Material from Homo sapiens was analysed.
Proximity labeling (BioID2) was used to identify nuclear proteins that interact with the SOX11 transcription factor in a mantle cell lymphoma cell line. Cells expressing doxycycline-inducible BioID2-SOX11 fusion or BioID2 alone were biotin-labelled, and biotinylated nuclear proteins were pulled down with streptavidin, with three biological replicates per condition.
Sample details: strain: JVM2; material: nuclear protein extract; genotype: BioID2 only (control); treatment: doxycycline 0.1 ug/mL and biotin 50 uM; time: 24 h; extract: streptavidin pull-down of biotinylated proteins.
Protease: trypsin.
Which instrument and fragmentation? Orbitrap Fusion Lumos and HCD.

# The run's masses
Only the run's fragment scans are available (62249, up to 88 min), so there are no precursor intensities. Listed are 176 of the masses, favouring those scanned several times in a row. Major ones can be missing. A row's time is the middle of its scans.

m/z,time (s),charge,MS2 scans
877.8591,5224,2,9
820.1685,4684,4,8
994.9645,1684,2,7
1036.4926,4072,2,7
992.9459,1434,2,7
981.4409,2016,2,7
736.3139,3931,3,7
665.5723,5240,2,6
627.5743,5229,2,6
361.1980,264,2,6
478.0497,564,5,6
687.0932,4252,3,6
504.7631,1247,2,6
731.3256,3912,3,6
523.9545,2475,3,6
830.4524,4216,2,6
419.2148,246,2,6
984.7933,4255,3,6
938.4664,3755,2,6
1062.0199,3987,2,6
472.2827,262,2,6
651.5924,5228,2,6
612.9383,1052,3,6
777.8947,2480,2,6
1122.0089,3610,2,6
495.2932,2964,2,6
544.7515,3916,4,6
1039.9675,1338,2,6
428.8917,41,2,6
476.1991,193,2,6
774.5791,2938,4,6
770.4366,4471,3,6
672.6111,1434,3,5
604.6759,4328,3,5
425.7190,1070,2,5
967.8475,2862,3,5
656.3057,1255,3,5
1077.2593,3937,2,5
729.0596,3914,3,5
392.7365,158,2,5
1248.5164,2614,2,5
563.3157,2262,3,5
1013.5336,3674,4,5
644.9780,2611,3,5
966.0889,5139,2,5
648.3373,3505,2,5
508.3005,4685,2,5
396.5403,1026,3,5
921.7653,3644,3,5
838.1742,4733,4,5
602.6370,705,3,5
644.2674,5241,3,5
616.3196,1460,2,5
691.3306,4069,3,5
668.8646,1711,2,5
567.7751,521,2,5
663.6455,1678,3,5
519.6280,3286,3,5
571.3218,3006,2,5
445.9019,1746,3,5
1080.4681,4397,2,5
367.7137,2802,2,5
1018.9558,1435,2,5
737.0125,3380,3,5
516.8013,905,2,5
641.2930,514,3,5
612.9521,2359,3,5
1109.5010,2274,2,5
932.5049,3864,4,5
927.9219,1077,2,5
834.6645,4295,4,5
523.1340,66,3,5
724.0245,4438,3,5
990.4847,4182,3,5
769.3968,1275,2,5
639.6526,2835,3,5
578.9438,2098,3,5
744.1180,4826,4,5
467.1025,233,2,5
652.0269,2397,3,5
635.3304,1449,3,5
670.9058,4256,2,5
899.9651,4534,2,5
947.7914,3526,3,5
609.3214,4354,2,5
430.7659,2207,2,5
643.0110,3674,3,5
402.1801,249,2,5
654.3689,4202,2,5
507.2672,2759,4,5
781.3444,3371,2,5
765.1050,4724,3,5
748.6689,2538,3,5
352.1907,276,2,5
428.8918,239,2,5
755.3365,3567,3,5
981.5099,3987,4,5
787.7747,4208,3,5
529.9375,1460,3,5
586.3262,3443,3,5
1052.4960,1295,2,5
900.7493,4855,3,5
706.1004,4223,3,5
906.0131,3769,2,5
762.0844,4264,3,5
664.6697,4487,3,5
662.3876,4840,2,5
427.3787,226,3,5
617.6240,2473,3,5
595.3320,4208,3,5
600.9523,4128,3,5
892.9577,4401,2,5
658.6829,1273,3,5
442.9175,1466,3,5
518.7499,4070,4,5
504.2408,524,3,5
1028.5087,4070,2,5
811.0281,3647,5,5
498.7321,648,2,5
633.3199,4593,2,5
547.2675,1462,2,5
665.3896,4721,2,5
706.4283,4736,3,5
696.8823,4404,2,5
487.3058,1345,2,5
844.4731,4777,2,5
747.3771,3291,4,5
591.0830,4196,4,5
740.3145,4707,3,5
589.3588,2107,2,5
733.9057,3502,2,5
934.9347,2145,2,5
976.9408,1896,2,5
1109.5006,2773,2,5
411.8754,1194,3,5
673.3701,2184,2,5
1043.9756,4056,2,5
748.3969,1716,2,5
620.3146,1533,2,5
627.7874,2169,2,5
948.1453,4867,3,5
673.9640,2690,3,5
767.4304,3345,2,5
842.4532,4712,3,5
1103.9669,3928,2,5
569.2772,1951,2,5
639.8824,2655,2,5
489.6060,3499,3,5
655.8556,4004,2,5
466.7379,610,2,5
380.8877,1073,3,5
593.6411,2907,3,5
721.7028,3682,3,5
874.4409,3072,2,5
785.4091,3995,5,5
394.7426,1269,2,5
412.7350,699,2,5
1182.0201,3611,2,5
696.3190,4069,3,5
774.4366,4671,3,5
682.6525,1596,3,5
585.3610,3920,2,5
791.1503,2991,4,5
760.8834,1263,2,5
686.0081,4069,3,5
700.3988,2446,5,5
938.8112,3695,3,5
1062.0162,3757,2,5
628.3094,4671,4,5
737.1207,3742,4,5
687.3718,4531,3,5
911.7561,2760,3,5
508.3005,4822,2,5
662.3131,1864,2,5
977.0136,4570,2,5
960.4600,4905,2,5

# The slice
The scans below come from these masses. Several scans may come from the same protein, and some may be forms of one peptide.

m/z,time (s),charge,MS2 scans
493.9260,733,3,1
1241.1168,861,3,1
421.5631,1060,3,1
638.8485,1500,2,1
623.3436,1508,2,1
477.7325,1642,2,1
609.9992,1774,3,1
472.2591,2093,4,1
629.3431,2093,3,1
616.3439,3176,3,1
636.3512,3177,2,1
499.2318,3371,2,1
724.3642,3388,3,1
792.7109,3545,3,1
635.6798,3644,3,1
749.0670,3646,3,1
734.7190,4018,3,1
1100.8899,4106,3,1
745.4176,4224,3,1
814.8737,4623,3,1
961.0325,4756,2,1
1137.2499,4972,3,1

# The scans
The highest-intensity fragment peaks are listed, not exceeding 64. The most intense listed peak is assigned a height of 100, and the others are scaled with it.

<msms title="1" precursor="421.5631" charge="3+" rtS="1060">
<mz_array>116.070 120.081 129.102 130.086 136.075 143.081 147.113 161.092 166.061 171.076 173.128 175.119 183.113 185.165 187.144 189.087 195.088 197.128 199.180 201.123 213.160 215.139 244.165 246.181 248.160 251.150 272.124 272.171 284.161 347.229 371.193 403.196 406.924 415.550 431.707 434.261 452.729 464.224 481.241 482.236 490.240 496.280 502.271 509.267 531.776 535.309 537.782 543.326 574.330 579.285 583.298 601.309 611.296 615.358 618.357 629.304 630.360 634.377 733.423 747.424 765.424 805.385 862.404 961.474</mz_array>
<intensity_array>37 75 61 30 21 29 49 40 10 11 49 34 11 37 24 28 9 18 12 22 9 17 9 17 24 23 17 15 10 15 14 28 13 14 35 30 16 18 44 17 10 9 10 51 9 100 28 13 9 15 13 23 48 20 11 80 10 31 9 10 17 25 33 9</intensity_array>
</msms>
Likeliest peptide: IHGSSFVTSTVK, very strong
Protein: YEATS domain-containing protein 2 (YEATS2, Q9ULM3)
Matched peaks:
y(1)	147.113
y(2)	246.181
y(3)	347.229
y(4)	434.261
y(5)	535.309
y(6)	634.377
b(2)	251.150
b(5)	482.236
b(6)	629.304
y(1)-18	129.102
y(1)-17	130.086
b(5)-18	464.224
b(6)-18	611.296
a(6)	601.309
imm. F	120.081

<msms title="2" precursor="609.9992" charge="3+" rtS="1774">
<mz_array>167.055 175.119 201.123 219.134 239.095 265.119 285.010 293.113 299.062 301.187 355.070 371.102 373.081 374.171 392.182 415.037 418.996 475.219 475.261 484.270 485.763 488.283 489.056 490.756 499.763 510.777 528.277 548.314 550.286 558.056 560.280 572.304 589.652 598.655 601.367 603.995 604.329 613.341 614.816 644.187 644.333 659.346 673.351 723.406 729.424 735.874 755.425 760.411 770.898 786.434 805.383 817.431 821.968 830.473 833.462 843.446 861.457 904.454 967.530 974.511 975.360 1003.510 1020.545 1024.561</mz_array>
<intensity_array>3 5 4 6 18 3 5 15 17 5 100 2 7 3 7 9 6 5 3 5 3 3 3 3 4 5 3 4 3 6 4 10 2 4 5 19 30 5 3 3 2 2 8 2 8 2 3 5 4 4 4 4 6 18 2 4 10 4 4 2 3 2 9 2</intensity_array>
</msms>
Likeliest peptide: RNTIQFTHTQIEAIR, very strong
Protein: RNA helicase aquarius (AQR, O60306)
Matched peaks:
y(1)	175.119
y(4)	488.283
y(5)	601.367
y(5)^2	301.187
y(6)	729.424
y(7)	830.473
y(8)	967.530
y(8)^2	484.270
b(5)	613.341
b(6)	760.411
b(7)	861.457
b(8)^2	499.763
b(9)^2	550.286
b(13)^2	770.898
y(8)-18^2	475.261
b(7)-18	843.446
b(8)-18^2	490.756
a(7)	833.462
p-18^3	603.995
p-17^3	604.329

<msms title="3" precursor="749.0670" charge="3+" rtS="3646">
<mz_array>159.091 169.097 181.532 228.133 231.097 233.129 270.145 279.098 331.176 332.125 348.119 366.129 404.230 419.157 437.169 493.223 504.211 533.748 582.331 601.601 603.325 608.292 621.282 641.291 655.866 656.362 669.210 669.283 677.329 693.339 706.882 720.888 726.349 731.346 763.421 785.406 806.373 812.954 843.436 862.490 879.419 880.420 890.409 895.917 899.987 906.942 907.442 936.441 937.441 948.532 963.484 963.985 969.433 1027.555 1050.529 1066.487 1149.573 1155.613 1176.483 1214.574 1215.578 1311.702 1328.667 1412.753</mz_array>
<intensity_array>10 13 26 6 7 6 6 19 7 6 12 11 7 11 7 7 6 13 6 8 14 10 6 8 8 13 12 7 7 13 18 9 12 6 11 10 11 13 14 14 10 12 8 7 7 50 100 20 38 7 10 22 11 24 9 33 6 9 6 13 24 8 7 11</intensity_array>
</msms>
Likeliest peptide: DSFTAVVITGVQPEHIQYLK, strong
Protein: Structural maintenance of chromosomes flexible hinge domain-containing protein 1 (SMCHD1, A6NHR9)
Matched peaks:
y(8)	1027.555
y(9)	1155.613
y(11)	1311.702
y(11)^2	656.362
y(12)	1412.753
y(12)^2	706.882
y(13)^2	763.421
y(14)^2	812.954
y(15)^2	862.490
y(17)^2	948.532
b(6)	621.282
b(3)-18	332.125
b(5)-18	504.211

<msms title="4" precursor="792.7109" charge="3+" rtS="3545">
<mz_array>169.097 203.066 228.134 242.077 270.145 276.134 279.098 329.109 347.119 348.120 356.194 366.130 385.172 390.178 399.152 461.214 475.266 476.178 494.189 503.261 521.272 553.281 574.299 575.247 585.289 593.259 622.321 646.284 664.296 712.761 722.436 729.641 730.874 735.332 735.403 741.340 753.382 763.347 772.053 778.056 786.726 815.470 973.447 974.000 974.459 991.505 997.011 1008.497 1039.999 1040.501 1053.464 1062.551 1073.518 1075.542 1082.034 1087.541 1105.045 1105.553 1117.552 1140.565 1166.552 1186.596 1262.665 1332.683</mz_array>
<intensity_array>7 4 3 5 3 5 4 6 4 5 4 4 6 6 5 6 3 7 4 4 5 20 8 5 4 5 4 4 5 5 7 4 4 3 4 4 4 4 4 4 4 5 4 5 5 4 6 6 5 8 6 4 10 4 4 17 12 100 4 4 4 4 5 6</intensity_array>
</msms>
Likeliest peptide: DSGSFVAFQNIPGSELM[Carbamidomethyl]SSFAK, very weak; or DSGSFVAFQNIPGSE[Carbamidomethyl]LMSSFAK, very weak
The doubt is over which residue is modified.
Protein: Lamina-associated polypeptide 2, isoform alpha (TMPO, P42166), if the peptide is right
Matched peaks (top candidate):
y(5)^2	270.145
y(20)^2	1087.541
b(2)	203.066
b(4)	347.119
b(5)	494.189
b(6)	593.259
b(7)	664.296
b(10)	1053.464
b(11)	1166.552
y(5)-18	521.272
b(3)-18	242.077
b(4)-18	329.109
b(5)-18	476.178
b(6)-18	575.247
b(7)-18	646.284

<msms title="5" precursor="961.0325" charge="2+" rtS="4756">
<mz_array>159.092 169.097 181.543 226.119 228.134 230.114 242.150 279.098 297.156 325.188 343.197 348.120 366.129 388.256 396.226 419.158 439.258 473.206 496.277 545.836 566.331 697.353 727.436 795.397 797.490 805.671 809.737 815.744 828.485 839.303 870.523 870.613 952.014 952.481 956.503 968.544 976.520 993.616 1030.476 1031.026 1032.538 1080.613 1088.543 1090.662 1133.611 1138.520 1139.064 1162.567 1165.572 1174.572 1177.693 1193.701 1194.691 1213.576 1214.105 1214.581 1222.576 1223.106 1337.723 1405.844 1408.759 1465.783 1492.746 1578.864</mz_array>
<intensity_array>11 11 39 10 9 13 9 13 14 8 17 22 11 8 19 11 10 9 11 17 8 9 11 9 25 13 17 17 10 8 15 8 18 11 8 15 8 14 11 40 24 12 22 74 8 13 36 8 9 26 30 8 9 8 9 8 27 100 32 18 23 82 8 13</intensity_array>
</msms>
Likeliest peptide: QTLIGAC[Carbamidomethyl]SPPVPLLEGLR, very strong
Protein: Scm-like with four MBT domains protein 1 (SFMBT1, Q9UHJ3)
Matched peaks:
y(7)	797.490
y(9)	993.616
y(10)	1090.662
y(10)^2	545.836
y(11)	1177.693
y(12)	1337.723
y(13)	1408.759
y(14)	1465.783
y(15)	1578.864
b(2)	230.114
b(3)	343.197
b(3)-18	325.188
b(4)-17	439.258
b(5)-17	496.277
b(6)-18	566.331
internal IGA	242.150

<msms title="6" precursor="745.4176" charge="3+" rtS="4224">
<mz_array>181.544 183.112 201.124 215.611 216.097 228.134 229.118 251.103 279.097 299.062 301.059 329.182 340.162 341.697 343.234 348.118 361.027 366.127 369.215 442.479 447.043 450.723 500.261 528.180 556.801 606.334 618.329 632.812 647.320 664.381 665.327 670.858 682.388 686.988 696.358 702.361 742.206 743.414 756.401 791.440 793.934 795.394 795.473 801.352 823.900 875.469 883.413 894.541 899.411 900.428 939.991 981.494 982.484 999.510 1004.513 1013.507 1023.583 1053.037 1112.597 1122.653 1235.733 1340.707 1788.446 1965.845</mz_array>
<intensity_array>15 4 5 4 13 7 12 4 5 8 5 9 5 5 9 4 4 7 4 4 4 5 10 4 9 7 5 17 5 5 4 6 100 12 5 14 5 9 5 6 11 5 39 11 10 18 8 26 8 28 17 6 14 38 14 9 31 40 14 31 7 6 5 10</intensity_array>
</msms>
Likeliest peptide: TNILNSEQVIVEVLPNQPVK, very strong
Protein: Structural maintenance of chromosomes flexible hinge domain-containing protein 1 (SMCHD1, A6NHR9)
Matched peaks:
y(3)	343.234
y(6)	682.388
y(6)^2	341.697
y(7)	795.473
y(8)	894.541
y(9)	1023.583
y(10)	1122.653
y(11)	1235.733
b(2)	216.097
b(3)	329.182
b(9)	999.510
b(10)	1112.597
b(12)	1340.707
b(8)-17	883.413
b(9)-18	981.494
b(9)-17	982.484
internal VE-28	201.124
internal NI	228.134
internal VE	229.118
internal PNQ	340.162

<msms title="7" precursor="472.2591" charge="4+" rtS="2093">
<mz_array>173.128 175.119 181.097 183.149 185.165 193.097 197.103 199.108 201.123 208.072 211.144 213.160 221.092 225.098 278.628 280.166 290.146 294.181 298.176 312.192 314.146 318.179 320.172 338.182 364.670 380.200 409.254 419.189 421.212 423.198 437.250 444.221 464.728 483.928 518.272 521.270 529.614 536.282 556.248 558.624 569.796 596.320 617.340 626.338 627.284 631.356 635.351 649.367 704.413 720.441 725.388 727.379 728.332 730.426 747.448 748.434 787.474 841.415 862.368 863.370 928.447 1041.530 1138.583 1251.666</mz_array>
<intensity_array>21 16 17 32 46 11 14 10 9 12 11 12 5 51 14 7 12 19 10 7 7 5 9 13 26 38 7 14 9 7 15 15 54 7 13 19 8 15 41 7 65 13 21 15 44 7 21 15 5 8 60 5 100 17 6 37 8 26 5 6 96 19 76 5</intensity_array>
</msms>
Likeliest peptide: VISHPTLPISITAHEDR, very strong
Protein: Striatin (STRN, O43815)
Matched peaks:
y(1)	175.119
y(2)	290.146
y(3)	419.189
y(4)	556.248
y(4)^2	278.628
y(5)	627.284
y(5)^2	314.146
y(6)	728.332
y(6)^2	364.670
y(7)	841.415
y(7)^2	421.212
y(8)	928.447
y(8)^2	464.728
y(9)	1041.530
y(9)^2	521.270
y(10)	1138.583
y(10)^2	569.796
y(10)^3	380.200
y(11)	1251.666
y(11)^2	626.338
y(13)^2	725.388
y(13)^3	483.928
y(14)^3	529.614
y(15)^3	558.624
y(16)^3	596.320
b(2)	213.160
b(4)	437.250
b(6)	635.351
b(6)^2	318.179
b(7)	748.434
b(6)-18	617.340
b(7)-18	730.426
a(2)	185.165
a(4)	409.254
a(7)	720.441
internal IS-28	173.128
internal PT-18	181.097
internal LP-28	183.149
internal SH-28	197.103
internal PT	199.108
internal IS	201.123
internal LP	211.144
internal SH	225.098
internal PIS-18	280.166
internal PTL-18	294.181
internal PIS	298.176
internal PTL	312.192
internal ISH-18	320.172
internal ISH	338.182
internal SHPT	423.198

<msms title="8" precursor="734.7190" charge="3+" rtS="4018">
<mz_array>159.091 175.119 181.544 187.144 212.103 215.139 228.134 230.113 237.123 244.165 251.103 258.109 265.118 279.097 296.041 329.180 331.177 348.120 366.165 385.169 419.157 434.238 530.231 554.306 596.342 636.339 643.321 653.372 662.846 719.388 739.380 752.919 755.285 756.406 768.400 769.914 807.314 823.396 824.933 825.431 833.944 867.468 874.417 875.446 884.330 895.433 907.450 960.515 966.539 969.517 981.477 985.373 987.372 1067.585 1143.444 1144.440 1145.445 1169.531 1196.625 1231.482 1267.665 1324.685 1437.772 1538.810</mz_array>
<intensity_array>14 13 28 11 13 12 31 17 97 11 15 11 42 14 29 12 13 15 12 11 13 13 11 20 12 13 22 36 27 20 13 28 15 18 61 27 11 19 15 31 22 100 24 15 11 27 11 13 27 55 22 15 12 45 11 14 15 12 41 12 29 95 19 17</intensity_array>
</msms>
Likeliest peptide: TYTGLQTLGAETVVDVELHR, very strong
Protein: YEATS domain-containing protein 2 (YEATS2, Q9ULM3)
Matched peaks:
y(1)	175.119
y(4)	554.306
y(5)	653.372
y(6)	768.400
y(7)	867.468
y(7)^2	434.238
y(8)	966.539
y(9)	1067.585
y(10)	1196.625
y(11)	1267.665
y(12)	1324.685
y(12)^2	662.846
y(13)	1437.772
y(13)^2	719.388
y(14)	1538.810
y(14)^2	769.914
y(15)^2	833.944
y(18)^2	969.517
b(2)	265.118
b(3)	366.165
y(15)-18^2	824.933
y(15)-17^2	825.431
y(18)-18^2	960.515
a(2)	237.123
internal TL-28	187.144
internal QT-18	212.103
internal TL	215.139
internal QT	230.113
internal GAE	258.109

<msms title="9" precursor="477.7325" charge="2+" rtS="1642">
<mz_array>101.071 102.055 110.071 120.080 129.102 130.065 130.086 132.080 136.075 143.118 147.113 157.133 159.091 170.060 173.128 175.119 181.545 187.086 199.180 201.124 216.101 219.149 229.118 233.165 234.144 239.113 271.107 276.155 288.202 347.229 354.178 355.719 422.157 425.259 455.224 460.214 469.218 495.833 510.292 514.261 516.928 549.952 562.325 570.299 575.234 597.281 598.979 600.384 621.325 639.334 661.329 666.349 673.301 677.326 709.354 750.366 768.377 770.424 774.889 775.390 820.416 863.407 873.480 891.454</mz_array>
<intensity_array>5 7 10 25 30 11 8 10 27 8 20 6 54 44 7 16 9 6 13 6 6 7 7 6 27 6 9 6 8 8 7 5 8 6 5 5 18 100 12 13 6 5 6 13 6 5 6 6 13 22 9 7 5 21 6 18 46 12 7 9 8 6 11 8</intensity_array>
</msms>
Likeliest peptide: WEEYISK, very strong
Protein: RNA helicase aquarius (AQR, O60306)
Matched peaks:
y(1)	147.113
y(2)	234.144
y(3)	347.229
y(4)	510.292
y(5)	639.334
y(6)	768.377
y(1)-18	129.102
y(1)-17	130.086
y(5)-18	621.325
y(6)-18	750.366
p-17^2	469.218
internal EEY	422.157
imm. E	102.055
imm. Y	136.075
imm. W	159.091

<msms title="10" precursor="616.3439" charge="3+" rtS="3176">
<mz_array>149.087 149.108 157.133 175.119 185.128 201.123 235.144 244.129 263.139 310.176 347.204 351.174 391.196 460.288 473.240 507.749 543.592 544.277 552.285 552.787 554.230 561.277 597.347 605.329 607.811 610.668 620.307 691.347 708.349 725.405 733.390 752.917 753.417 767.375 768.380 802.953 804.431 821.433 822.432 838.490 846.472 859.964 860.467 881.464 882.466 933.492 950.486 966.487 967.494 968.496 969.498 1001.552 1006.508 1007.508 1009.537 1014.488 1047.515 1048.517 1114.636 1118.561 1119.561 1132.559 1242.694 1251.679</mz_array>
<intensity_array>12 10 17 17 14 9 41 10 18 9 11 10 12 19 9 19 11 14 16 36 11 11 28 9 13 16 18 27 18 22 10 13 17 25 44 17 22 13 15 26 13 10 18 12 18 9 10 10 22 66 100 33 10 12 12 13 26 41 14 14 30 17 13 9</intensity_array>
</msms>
Likeliest peptide: KDVYVQLYLQHLTAR, very strong
Protein: Lamina-associated polypeptide 2, isoform alpha (TMPO, P42166)
Matched peaks:
y(1)	175.119
y(3)	347.204
y(4)	460.288
y(5)	597.347
y(6)	725.405
y(7)	838.490
y(8)	1001.552
y(9)	1114.636
y(10)	1242.694
y(12)^2	752.917
y(14)^2	859.964
b(2)	244.129
b(5)	605.329
b(6)	733.390
b(7)	846.472
b(8)	1009.537
p-17^3	610.668
internal YVQ	391.196
y(12)^2 isotope	753.417
y(14)^2 isotope	860.467
Probable second peptide in the scan: AGPGQLFWAER, charge 2, m/z 616.32; its peaks: y(4) 561.277, y(5) 708.349, y(6) 821.433, y(8) 1006.508

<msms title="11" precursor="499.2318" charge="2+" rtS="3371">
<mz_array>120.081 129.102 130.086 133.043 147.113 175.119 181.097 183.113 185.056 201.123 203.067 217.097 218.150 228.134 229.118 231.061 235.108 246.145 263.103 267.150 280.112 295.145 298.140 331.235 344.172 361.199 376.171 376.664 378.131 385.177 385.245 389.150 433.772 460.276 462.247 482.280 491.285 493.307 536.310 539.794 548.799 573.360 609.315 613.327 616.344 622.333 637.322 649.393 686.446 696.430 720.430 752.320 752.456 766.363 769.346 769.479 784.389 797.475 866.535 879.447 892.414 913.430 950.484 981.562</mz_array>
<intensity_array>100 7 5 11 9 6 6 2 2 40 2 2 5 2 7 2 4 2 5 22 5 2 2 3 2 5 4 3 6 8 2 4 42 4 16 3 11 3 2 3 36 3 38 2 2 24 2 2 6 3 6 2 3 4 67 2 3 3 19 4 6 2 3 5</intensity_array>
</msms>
Likeliest peptide: DLC[Carbamidomethyl]FTWR, very strong
Protein: Structural maintenance of chromosomes flexible hinge domain-containing protein 1 (SMCHD1, A6NHR9)
Matched peaks:
y(1)	175.119
y(2)	361.199
y(3)	462.247
y(4)	609.315
y(5)	769.346
y(5)^2	385.177
b(2)	229.118
b(3)	389.150
y(2)-17	344.172
y(5)-17	752.320
y(5)-18^2	376.171
y(5)-17^2	376.664
a(2)	201.123
imm. F	120.081
imm. C(cam)	133.043

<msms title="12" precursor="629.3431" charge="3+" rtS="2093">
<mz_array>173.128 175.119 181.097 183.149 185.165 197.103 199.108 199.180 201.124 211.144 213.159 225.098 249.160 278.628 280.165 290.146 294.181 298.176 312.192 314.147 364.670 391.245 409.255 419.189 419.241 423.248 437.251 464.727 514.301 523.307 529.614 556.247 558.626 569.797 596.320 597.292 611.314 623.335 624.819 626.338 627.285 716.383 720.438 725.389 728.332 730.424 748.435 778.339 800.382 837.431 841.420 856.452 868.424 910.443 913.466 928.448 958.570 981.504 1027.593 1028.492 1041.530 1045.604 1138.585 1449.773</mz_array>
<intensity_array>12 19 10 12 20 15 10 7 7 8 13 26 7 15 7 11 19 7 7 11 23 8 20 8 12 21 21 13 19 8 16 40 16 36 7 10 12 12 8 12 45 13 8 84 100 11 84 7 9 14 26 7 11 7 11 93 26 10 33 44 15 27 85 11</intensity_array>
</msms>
The same neutral mass as scan 7, at another charge and at about the same time. Recurring here: that scan's y(9), y(10), y(10)^2, y(11)^2, y(13)^2, y(14)^3, y(15)^3 and y(16)^3.
Likeliest peptide: VISHPTLPISITAHEDR, very strong
Protein: Striatin (STRN, O43815)
Matched peaks:
y(1)	175.119
y(2)	290.146
y(3)	419.189
y(4)	556.247
y(4)^2	278.628
y(5)	627.285
y(5)^2	314.147
y(6)	728.332
y(6)^2	364.670
y(7)	841.420
y(8)	928.448
y(8)^2	464.727
y(9)	1041.530
y(10)	1138.585
y(10)^2	569.797
y(11)^2	626.338
y(13)	1449.773
y(13)^2	725.389
y(14)^3	529.614
y(15)^2	837.431
y(15)^3	558.626
y(16)^3	596.320
b(2)	213.159
b(4)	437.251
b(7)	748.435
b(8)^2	423.248
b(9)	958.570
b(10)	1045.604
b(10)^2	523.307
b(16)^2	856.452
y(8)-18	910.443
y(13)-18^2	716.383
b(4)-18	419.241
b(7)-18	730.424
b(10)-18	1027.593
b(10)-18^2	514.301
a(2)	185.165
a(4)	409.255
a(7)	720.438
p-18^3	623.335
internal IS-28	173.128
internal PT-18	181.097
internal LP-28	183.149
internal SH-28	197.103
internal PT	199.108
internal IS	201.124
internal LP	211.144
internal SH	225.098
internal PIS-18	280.165
internal PTL-18	294.181
internal PIS	298.176
internal PTL	312.192

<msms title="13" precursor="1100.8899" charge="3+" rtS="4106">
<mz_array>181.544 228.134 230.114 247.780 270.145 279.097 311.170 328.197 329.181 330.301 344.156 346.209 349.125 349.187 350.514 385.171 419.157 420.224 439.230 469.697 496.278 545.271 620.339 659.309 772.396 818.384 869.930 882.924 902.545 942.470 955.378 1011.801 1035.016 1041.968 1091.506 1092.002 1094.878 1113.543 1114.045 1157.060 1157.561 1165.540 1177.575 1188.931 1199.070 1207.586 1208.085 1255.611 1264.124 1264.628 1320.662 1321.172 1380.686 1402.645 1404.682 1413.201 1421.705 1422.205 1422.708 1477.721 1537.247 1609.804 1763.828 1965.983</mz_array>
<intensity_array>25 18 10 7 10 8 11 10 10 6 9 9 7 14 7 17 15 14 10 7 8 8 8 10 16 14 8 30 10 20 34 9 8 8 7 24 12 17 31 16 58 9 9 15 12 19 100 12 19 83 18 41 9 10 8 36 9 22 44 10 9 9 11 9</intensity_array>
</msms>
Likeliest peptide: unidentified

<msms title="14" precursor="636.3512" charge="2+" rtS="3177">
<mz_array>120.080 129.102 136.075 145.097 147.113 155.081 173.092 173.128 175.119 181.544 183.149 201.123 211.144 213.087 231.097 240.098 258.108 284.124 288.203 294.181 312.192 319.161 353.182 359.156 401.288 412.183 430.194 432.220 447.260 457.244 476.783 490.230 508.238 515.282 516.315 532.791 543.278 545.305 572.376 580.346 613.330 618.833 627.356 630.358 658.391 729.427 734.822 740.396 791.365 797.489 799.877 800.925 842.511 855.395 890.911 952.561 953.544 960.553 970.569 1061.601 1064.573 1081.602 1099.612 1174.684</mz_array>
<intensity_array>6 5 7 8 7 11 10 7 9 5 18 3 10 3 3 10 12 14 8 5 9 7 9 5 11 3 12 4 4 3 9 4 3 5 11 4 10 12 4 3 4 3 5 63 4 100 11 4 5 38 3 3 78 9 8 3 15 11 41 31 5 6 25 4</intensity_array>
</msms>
Likeliest peptide: ATEQLVNDILR, very strong
Protein: YEATS domain-containing protein 2 (YEATS2, Q9ULM3)
Matched peaks:
y(1)	175.119
y(2)	288.203
y(3)	401.288
y(4)	516.315
y(5)	630.358
y(6)	729.427
y(7)	842.511
y(8)	970.569
y(9)	1099.612
b(2)	173.092
b(4)	430.194
b(5)	543.278
y(5)-17	613.330
y(8)-18	952.561
y(8)-17	953.544
y(8)-18^2	476.783
y(9)-18	1081.602
b(2)-18	155.081
b(3)-18	284.124
b(4)-18	412.183
a(2)	145.097
a(5)	515.282
internal TE-18	213.087
internal TE	231.097
internal EQ-18	240.098
internal EQ	258.108
internal TEQ	359.156

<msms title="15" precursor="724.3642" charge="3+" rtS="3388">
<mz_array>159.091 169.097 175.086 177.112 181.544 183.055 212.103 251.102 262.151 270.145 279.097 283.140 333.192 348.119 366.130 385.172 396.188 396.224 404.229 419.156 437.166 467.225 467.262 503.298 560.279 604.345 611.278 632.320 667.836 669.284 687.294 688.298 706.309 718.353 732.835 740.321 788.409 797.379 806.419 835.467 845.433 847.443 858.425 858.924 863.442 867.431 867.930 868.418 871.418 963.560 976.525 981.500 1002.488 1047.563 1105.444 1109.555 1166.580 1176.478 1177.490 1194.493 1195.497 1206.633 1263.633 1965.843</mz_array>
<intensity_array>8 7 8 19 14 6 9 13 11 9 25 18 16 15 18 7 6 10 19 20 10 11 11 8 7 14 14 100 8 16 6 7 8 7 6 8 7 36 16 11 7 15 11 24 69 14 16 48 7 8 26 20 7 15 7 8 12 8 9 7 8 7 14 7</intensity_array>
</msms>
Likeliest peptide: no confident match

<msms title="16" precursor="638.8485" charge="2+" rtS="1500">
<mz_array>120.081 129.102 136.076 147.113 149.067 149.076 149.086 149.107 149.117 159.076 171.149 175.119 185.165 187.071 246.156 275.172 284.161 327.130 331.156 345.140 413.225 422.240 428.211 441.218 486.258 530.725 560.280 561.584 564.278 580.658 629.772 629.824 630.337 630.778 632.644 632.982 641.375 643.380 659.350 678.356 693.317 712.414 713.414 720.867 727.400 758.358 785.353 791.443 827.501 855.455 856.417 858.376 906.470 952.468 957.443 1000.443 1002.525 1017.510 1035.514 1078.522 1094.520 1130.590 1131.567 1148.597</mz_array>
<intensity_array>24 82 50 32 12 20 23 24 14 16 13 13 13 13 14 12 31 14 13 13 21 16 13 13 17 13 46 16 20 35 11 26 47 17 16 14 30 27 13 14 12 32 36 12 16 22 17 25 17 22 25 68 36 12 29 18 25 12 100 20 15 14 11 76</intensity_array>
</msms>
Likeliest peptide: KLEDLQQFQK, very strong
Protein: YEATS domain-containing protein 2 (YEATS2, Q9ULM3)
Matched peaks:
y(1)	147.113
y(2)	275.172
y(3)	422.240
y(5)	678.356
y(6)	791.443
y(7)	906.470
y(8)	1035.514
y(9)	1148.597
b(4)	486.258
b(6)	727.400
b(7)	855.455
b(8)	1002.525
b(9)	1130.590
y(1)-18	129.102
y(8)-18	1017.510
y(9)-17	1131.567
p-17^2	630.337
imm. F	120.081

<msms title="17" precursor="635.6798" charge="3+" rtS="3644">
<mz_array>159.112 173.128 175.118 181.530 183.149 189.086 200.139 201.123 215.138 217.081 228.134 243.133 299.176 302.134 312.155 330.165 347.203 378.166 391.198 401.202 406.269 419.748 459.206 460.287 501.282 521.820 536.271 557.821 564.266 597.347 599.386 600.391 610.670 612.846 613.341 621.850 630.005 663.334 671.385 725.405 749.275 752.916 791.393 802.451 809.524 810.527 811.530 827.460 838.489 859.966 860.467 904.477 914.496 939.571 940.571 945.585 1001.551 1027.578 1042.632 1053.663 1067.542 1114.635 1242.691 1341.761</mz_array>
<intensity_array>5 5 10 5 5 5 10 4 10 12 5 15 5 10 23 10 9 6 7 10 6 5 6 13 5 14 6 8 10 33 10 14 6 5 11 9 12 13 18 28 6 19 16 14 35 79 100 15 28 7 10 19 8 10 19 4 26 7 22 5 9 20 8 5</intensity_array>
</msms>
Compared with scan 10, this peptide measures about 58.01 Da heavier. Recurring here: that scan's y(5), y(6), y(7), y(8), y(9), y(10), y(12)^2 and y(14)^2. Moved by the same mass: scan 10's b(2) to 302.134, b(5) to 663.334, b(6) to 791.393, b(7) to 904.477, b(8) to 1067.542.
Likeliest peptide: K[Carboxymethyl]DVYVQLYLQHLTAR, moderate
Protein: Lamina-associated polypeptide 2, isoform alpha (TMPO, P42166), if the peptide is right
Matched peaks:
y(1)	175.118
y(3)	347.203
y(4)	460.287
y(5)	597.347
y(5)^2	299.176
y(6)	725.405
y(7)	838.489
y(7)^2	419.748
y(8)	1001.551
y(8)^2	501.282
y(9)	1114.635
y(9)^2	557.821
y(10)	1242.691
y(10)^2	621.850
y(11)	1341.761
y(11)^2	671.385
y(12)^2	752.916
y(13)^2	802.451
y(14)^2	859.966
b(2)	302.134
b(3)	401.202
b(4)	564.266
b(5)	663.334
b(6)	791.393
b(7)	904.477
b(8)	1067.542
y(10)-18^2	612.846
y(10)-17^2	613.341
a(1)	159.112
a(4)	536.271
p-17^3	630.005
internal VQ-28	200.139
internal LT	215.138
internal VQ	228.134
internal DVY	378.166
internal YVQ	391.198
y(14)^2 isotope	860.467

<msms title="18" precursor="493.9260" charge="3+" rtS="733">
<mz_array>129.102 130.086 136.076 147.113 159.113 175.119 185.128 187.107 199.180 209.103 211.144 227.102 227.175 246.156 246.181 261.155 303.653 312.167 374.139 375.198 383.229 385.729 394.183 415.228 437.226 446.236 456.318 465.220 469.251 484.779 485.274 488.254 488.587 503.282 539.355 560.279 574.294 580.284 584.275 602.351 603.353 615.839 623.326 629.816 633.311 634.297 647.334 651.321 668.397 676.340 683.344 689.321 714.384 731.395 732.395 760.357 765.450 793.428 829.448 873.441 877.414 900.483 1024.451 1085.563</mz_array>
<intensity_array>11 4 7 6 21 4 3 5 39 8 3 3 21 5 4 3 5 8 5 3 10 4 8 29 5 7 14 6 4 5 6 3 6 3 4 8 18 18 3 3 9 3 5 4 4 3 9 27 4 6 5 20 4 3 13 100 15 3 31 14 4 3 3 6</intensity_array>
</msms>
Likeliest peptide: SVAHGQAPEM[Oxidation]PLVK, very strong
Protein: Lysine-rich nucleolar protein 1 (KNOP1, Q1ED39)
Matched peaks:
y(1)	147.113
y(2)	246.181
y(4)	456.318
y(5)	603.353
y(6)	732.395
y(7)	829.448
y(7)^2	415.228
y(8)	900.483
y(10)	1085.563
y(12)^2	647.334
b(2)	187.107
b(6)	580.284
b(7)	651.321
b(9)	877.414
b(10)	1024.451
y(1)-18	129.102
y(1)-17	130.086
y(5)-64	539.355
y(6)-64	668.397
y(6)-18	714.384
y(7)-64	765.450
y(7)-64^2	383.229
b(7)-18	633.311
b(7)-17	634.297
a(2)	159.113
a(7)	623.326
p-17^3	488.254
internal PEM[Oxidation]	374.139
internal AHGQ	394.183
internal PEM[Oxidation]PL	584.275
internal PEM[Oxidation]PLV	683.344
Probable second peptide in the scan: LLADQAEAR, charge 2, m/z 493.77; its peaks: y(1) 175.119, b(2) 227.175, y(2) 246.156, y(3) 375.198, y(4) 446.236, y(5) 574.294, y(6) 689.321, y(7) 760.357, y(8) 873.441

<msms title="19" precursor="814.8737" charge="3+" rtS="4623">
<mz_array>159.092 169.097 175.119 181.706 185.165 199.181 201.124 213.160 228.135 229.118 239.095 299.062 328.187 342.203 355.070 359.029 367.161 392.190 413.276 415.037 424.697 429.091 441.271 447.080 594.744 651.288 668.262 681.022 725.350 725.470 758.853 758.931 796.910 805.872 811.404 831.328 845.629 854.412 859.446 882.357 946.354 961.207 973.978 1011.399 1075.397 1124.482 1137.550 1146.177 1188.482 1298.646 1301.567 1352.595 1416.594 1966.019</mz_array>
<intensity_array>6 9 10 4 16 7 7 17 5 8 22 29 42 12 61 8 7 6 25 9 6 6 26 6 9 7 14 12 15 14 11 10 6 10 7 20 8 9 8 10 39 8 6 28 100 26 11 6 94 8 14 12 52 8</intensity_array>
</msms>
Likeliest peptide: unassigned

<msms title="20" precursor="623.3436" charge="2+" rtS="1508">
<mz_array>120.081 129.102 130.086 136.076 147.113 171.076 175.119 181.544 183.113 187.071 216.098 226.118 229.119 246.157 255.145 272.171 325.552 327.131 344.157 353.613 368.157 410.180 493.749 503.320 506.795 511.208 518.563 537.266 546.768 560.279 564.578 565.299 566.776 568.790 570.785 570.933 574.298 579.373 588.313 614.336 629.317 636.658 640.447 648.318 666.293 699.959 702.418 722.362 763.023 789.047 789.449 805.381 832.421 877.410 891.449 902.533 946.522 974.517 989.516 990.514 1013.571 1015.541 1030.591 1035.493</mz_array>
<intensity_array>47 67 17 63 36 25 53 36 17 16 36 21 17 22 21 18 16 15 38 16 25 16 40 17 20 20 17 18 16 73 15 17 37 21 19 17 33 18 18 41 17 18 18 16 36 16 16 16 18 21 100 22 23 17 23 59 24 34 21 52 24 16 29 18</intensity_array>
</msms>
Likeliest peptide: TNQLSQATALAK, very strong
Protein: Zinc finger protein 292 (ZNF292, O60281)
Matched peaks:
y(1)	147.113
y(5)	503.320
y(7)	702.418
y(8)	789.449
y(9)	902.533
y(10)	1030.591
b(2)	216.098
b(3)	344.157
y(1)-18	129.102
y(1)-17	130.086
y(10)-17	1013.571
y(10)-18^2	506.795
b(3)-17	327.131
p-18^2	614.336

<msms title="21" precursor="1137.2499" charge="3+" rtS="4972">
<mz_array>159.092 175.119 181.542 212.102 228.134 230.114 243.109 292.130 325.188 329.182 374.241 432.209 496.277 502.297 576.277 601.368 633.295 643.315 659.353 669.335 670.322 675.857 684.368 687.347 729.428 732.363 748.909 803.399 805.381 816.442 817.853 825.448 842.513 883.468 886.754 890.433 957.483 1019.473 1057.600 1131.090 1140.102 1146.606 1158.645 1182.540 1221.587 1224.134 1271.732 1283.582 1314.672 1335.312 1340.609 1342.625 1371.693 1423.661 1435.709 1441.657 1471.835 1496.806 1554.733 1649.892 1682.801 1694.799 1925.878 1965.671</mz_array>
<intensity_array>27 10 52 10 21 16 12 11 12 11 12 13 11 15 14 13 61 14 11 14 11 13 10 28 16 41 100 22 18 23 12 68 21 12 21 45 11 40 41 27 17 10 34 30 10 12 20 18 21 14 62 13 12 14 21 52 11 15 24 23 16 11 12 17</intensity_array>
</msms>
Likeliest peptide: FSGAPNLPVYVVDC[Carbamidomethyl]SSSGTSILTGSAIQVQNIK, strong
Protein: Structural maintenance of chromosomes flexible hinge domain-containing protein 1 (SMCHD1, A6NHR9)
Matched peaks:
y(3)	374.241
y(4)	502.297
y(5)	601.368
y(6)	729.428
y(7)	842.513
y(10)	1057.600
y(11)	1158.645
y(12)	1271.732
y(14)	1471.835
b(3)	292.130
b(7)	687.347
b(9)	883.468
b(7)-18	669.335
b(7)-17	670.322
a(7)	659.353

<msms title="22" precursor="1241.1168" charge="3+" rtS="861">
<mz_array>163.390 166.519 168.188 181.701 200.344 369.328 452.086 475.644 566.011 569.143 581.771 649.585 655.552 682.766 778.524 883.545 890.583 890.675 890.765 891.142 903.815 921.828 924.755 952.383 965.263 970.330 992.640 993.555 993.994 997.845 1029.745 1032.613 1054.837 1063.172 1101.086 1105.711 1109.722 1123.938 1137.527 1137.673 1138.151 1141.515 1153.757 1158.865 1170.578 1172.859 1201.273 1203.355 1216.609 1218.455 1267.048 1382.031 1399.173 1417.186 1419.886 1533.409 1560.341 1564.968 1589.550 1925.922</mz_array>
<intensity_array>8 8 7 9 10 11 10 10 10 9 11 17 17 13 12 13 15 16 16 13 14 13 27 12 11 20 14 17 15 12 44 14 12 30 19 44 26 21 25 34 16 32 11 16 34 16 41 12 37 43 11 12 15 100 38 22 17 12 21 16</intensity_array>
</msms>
Likeliest peptide: unknown

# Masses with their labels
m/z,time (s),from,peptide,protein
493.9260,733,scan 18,SVAHGQAPEM[Oxidation]PLVK,KNOP1
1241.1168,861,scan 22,unknown,-
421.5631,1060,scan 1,IHGSSFVTSTVK,YEATS2
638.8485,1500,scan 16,KLEDLQQFQK,YEATS2
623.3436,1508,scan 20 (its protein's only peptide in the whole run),TNQLSQATALAK,ZNF292 (rests on one peptide)
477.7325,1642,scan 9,WEEYISK,AQR
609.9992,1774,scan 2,RNTIQFTHTQIEAIR,AQR
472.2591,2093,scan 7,VISHPTLPISITAHEDR,STRN
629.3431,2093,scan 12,VISHPTLPISITAHEDR,STRN
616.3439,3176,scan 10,KDVYVQLYLQHLTAR,TMPO
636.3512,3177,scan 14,ATEQLVNDILR,YEATS2
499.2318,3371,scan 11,DLC[Carbamidomethyl]FTWR,SMCHD1
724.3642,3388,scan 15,unknown,-
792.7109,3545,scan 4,DSGSFVAFQNIPGSELM[Carbamidomethyl]SSFAK (only a guess),"TMPO, if the peptide is right"
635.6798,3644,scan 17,K[Carboxymethyl]DVYVQLYLQHLTAR (uncertain),"TMPO, if the peptide is right"
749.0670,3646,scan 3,DSFTAVVITGVQPEHIQYLK,SMCHD1
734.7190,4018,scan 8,TYTGLQTLGAETVVDVELHR,YEATS2
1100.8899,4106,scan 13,unknown,-
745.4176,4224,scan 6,TNILNSEQVIVEVLPNQPVK,SMCHD1
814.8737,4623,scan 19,unknown,-
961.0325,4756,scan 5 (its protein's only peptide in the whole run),QTLIGAC[Carbamidomethyl]SPPVPLLEGLR,SFMBT1 (rests on one peptide)
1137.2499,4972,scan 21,FSGAPNLPVYVVDC[Carbamidomethyl]SSSGTSILTGSAIQVQNIK,SMCHD1

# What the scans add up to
- Scans 1, 8, 14 and 16: 4 peptides of YEATS domain-containing protein 2 (YEATS2, Q9ULM3). These scans cover residues 312-331, 541-552, 1276-1285 and 1363-1373 of its 1422 residues.
- Scans 2 and 9: 2 peptides of RNA helicase aquarius (AQR, O60306). These scans cover residues 797-811 and 944-950 of its 1485 residues.
- Scans 3, 6, 11 and 21: 4 peptides of Structural maintenance of chromosomes flexible hinge domain-containing protein 1 (SMCHD1, A6NHR9). These scans cover residues 317-336, 972-1004, 1233-1239 and 1471-1490 of its 2005 residues.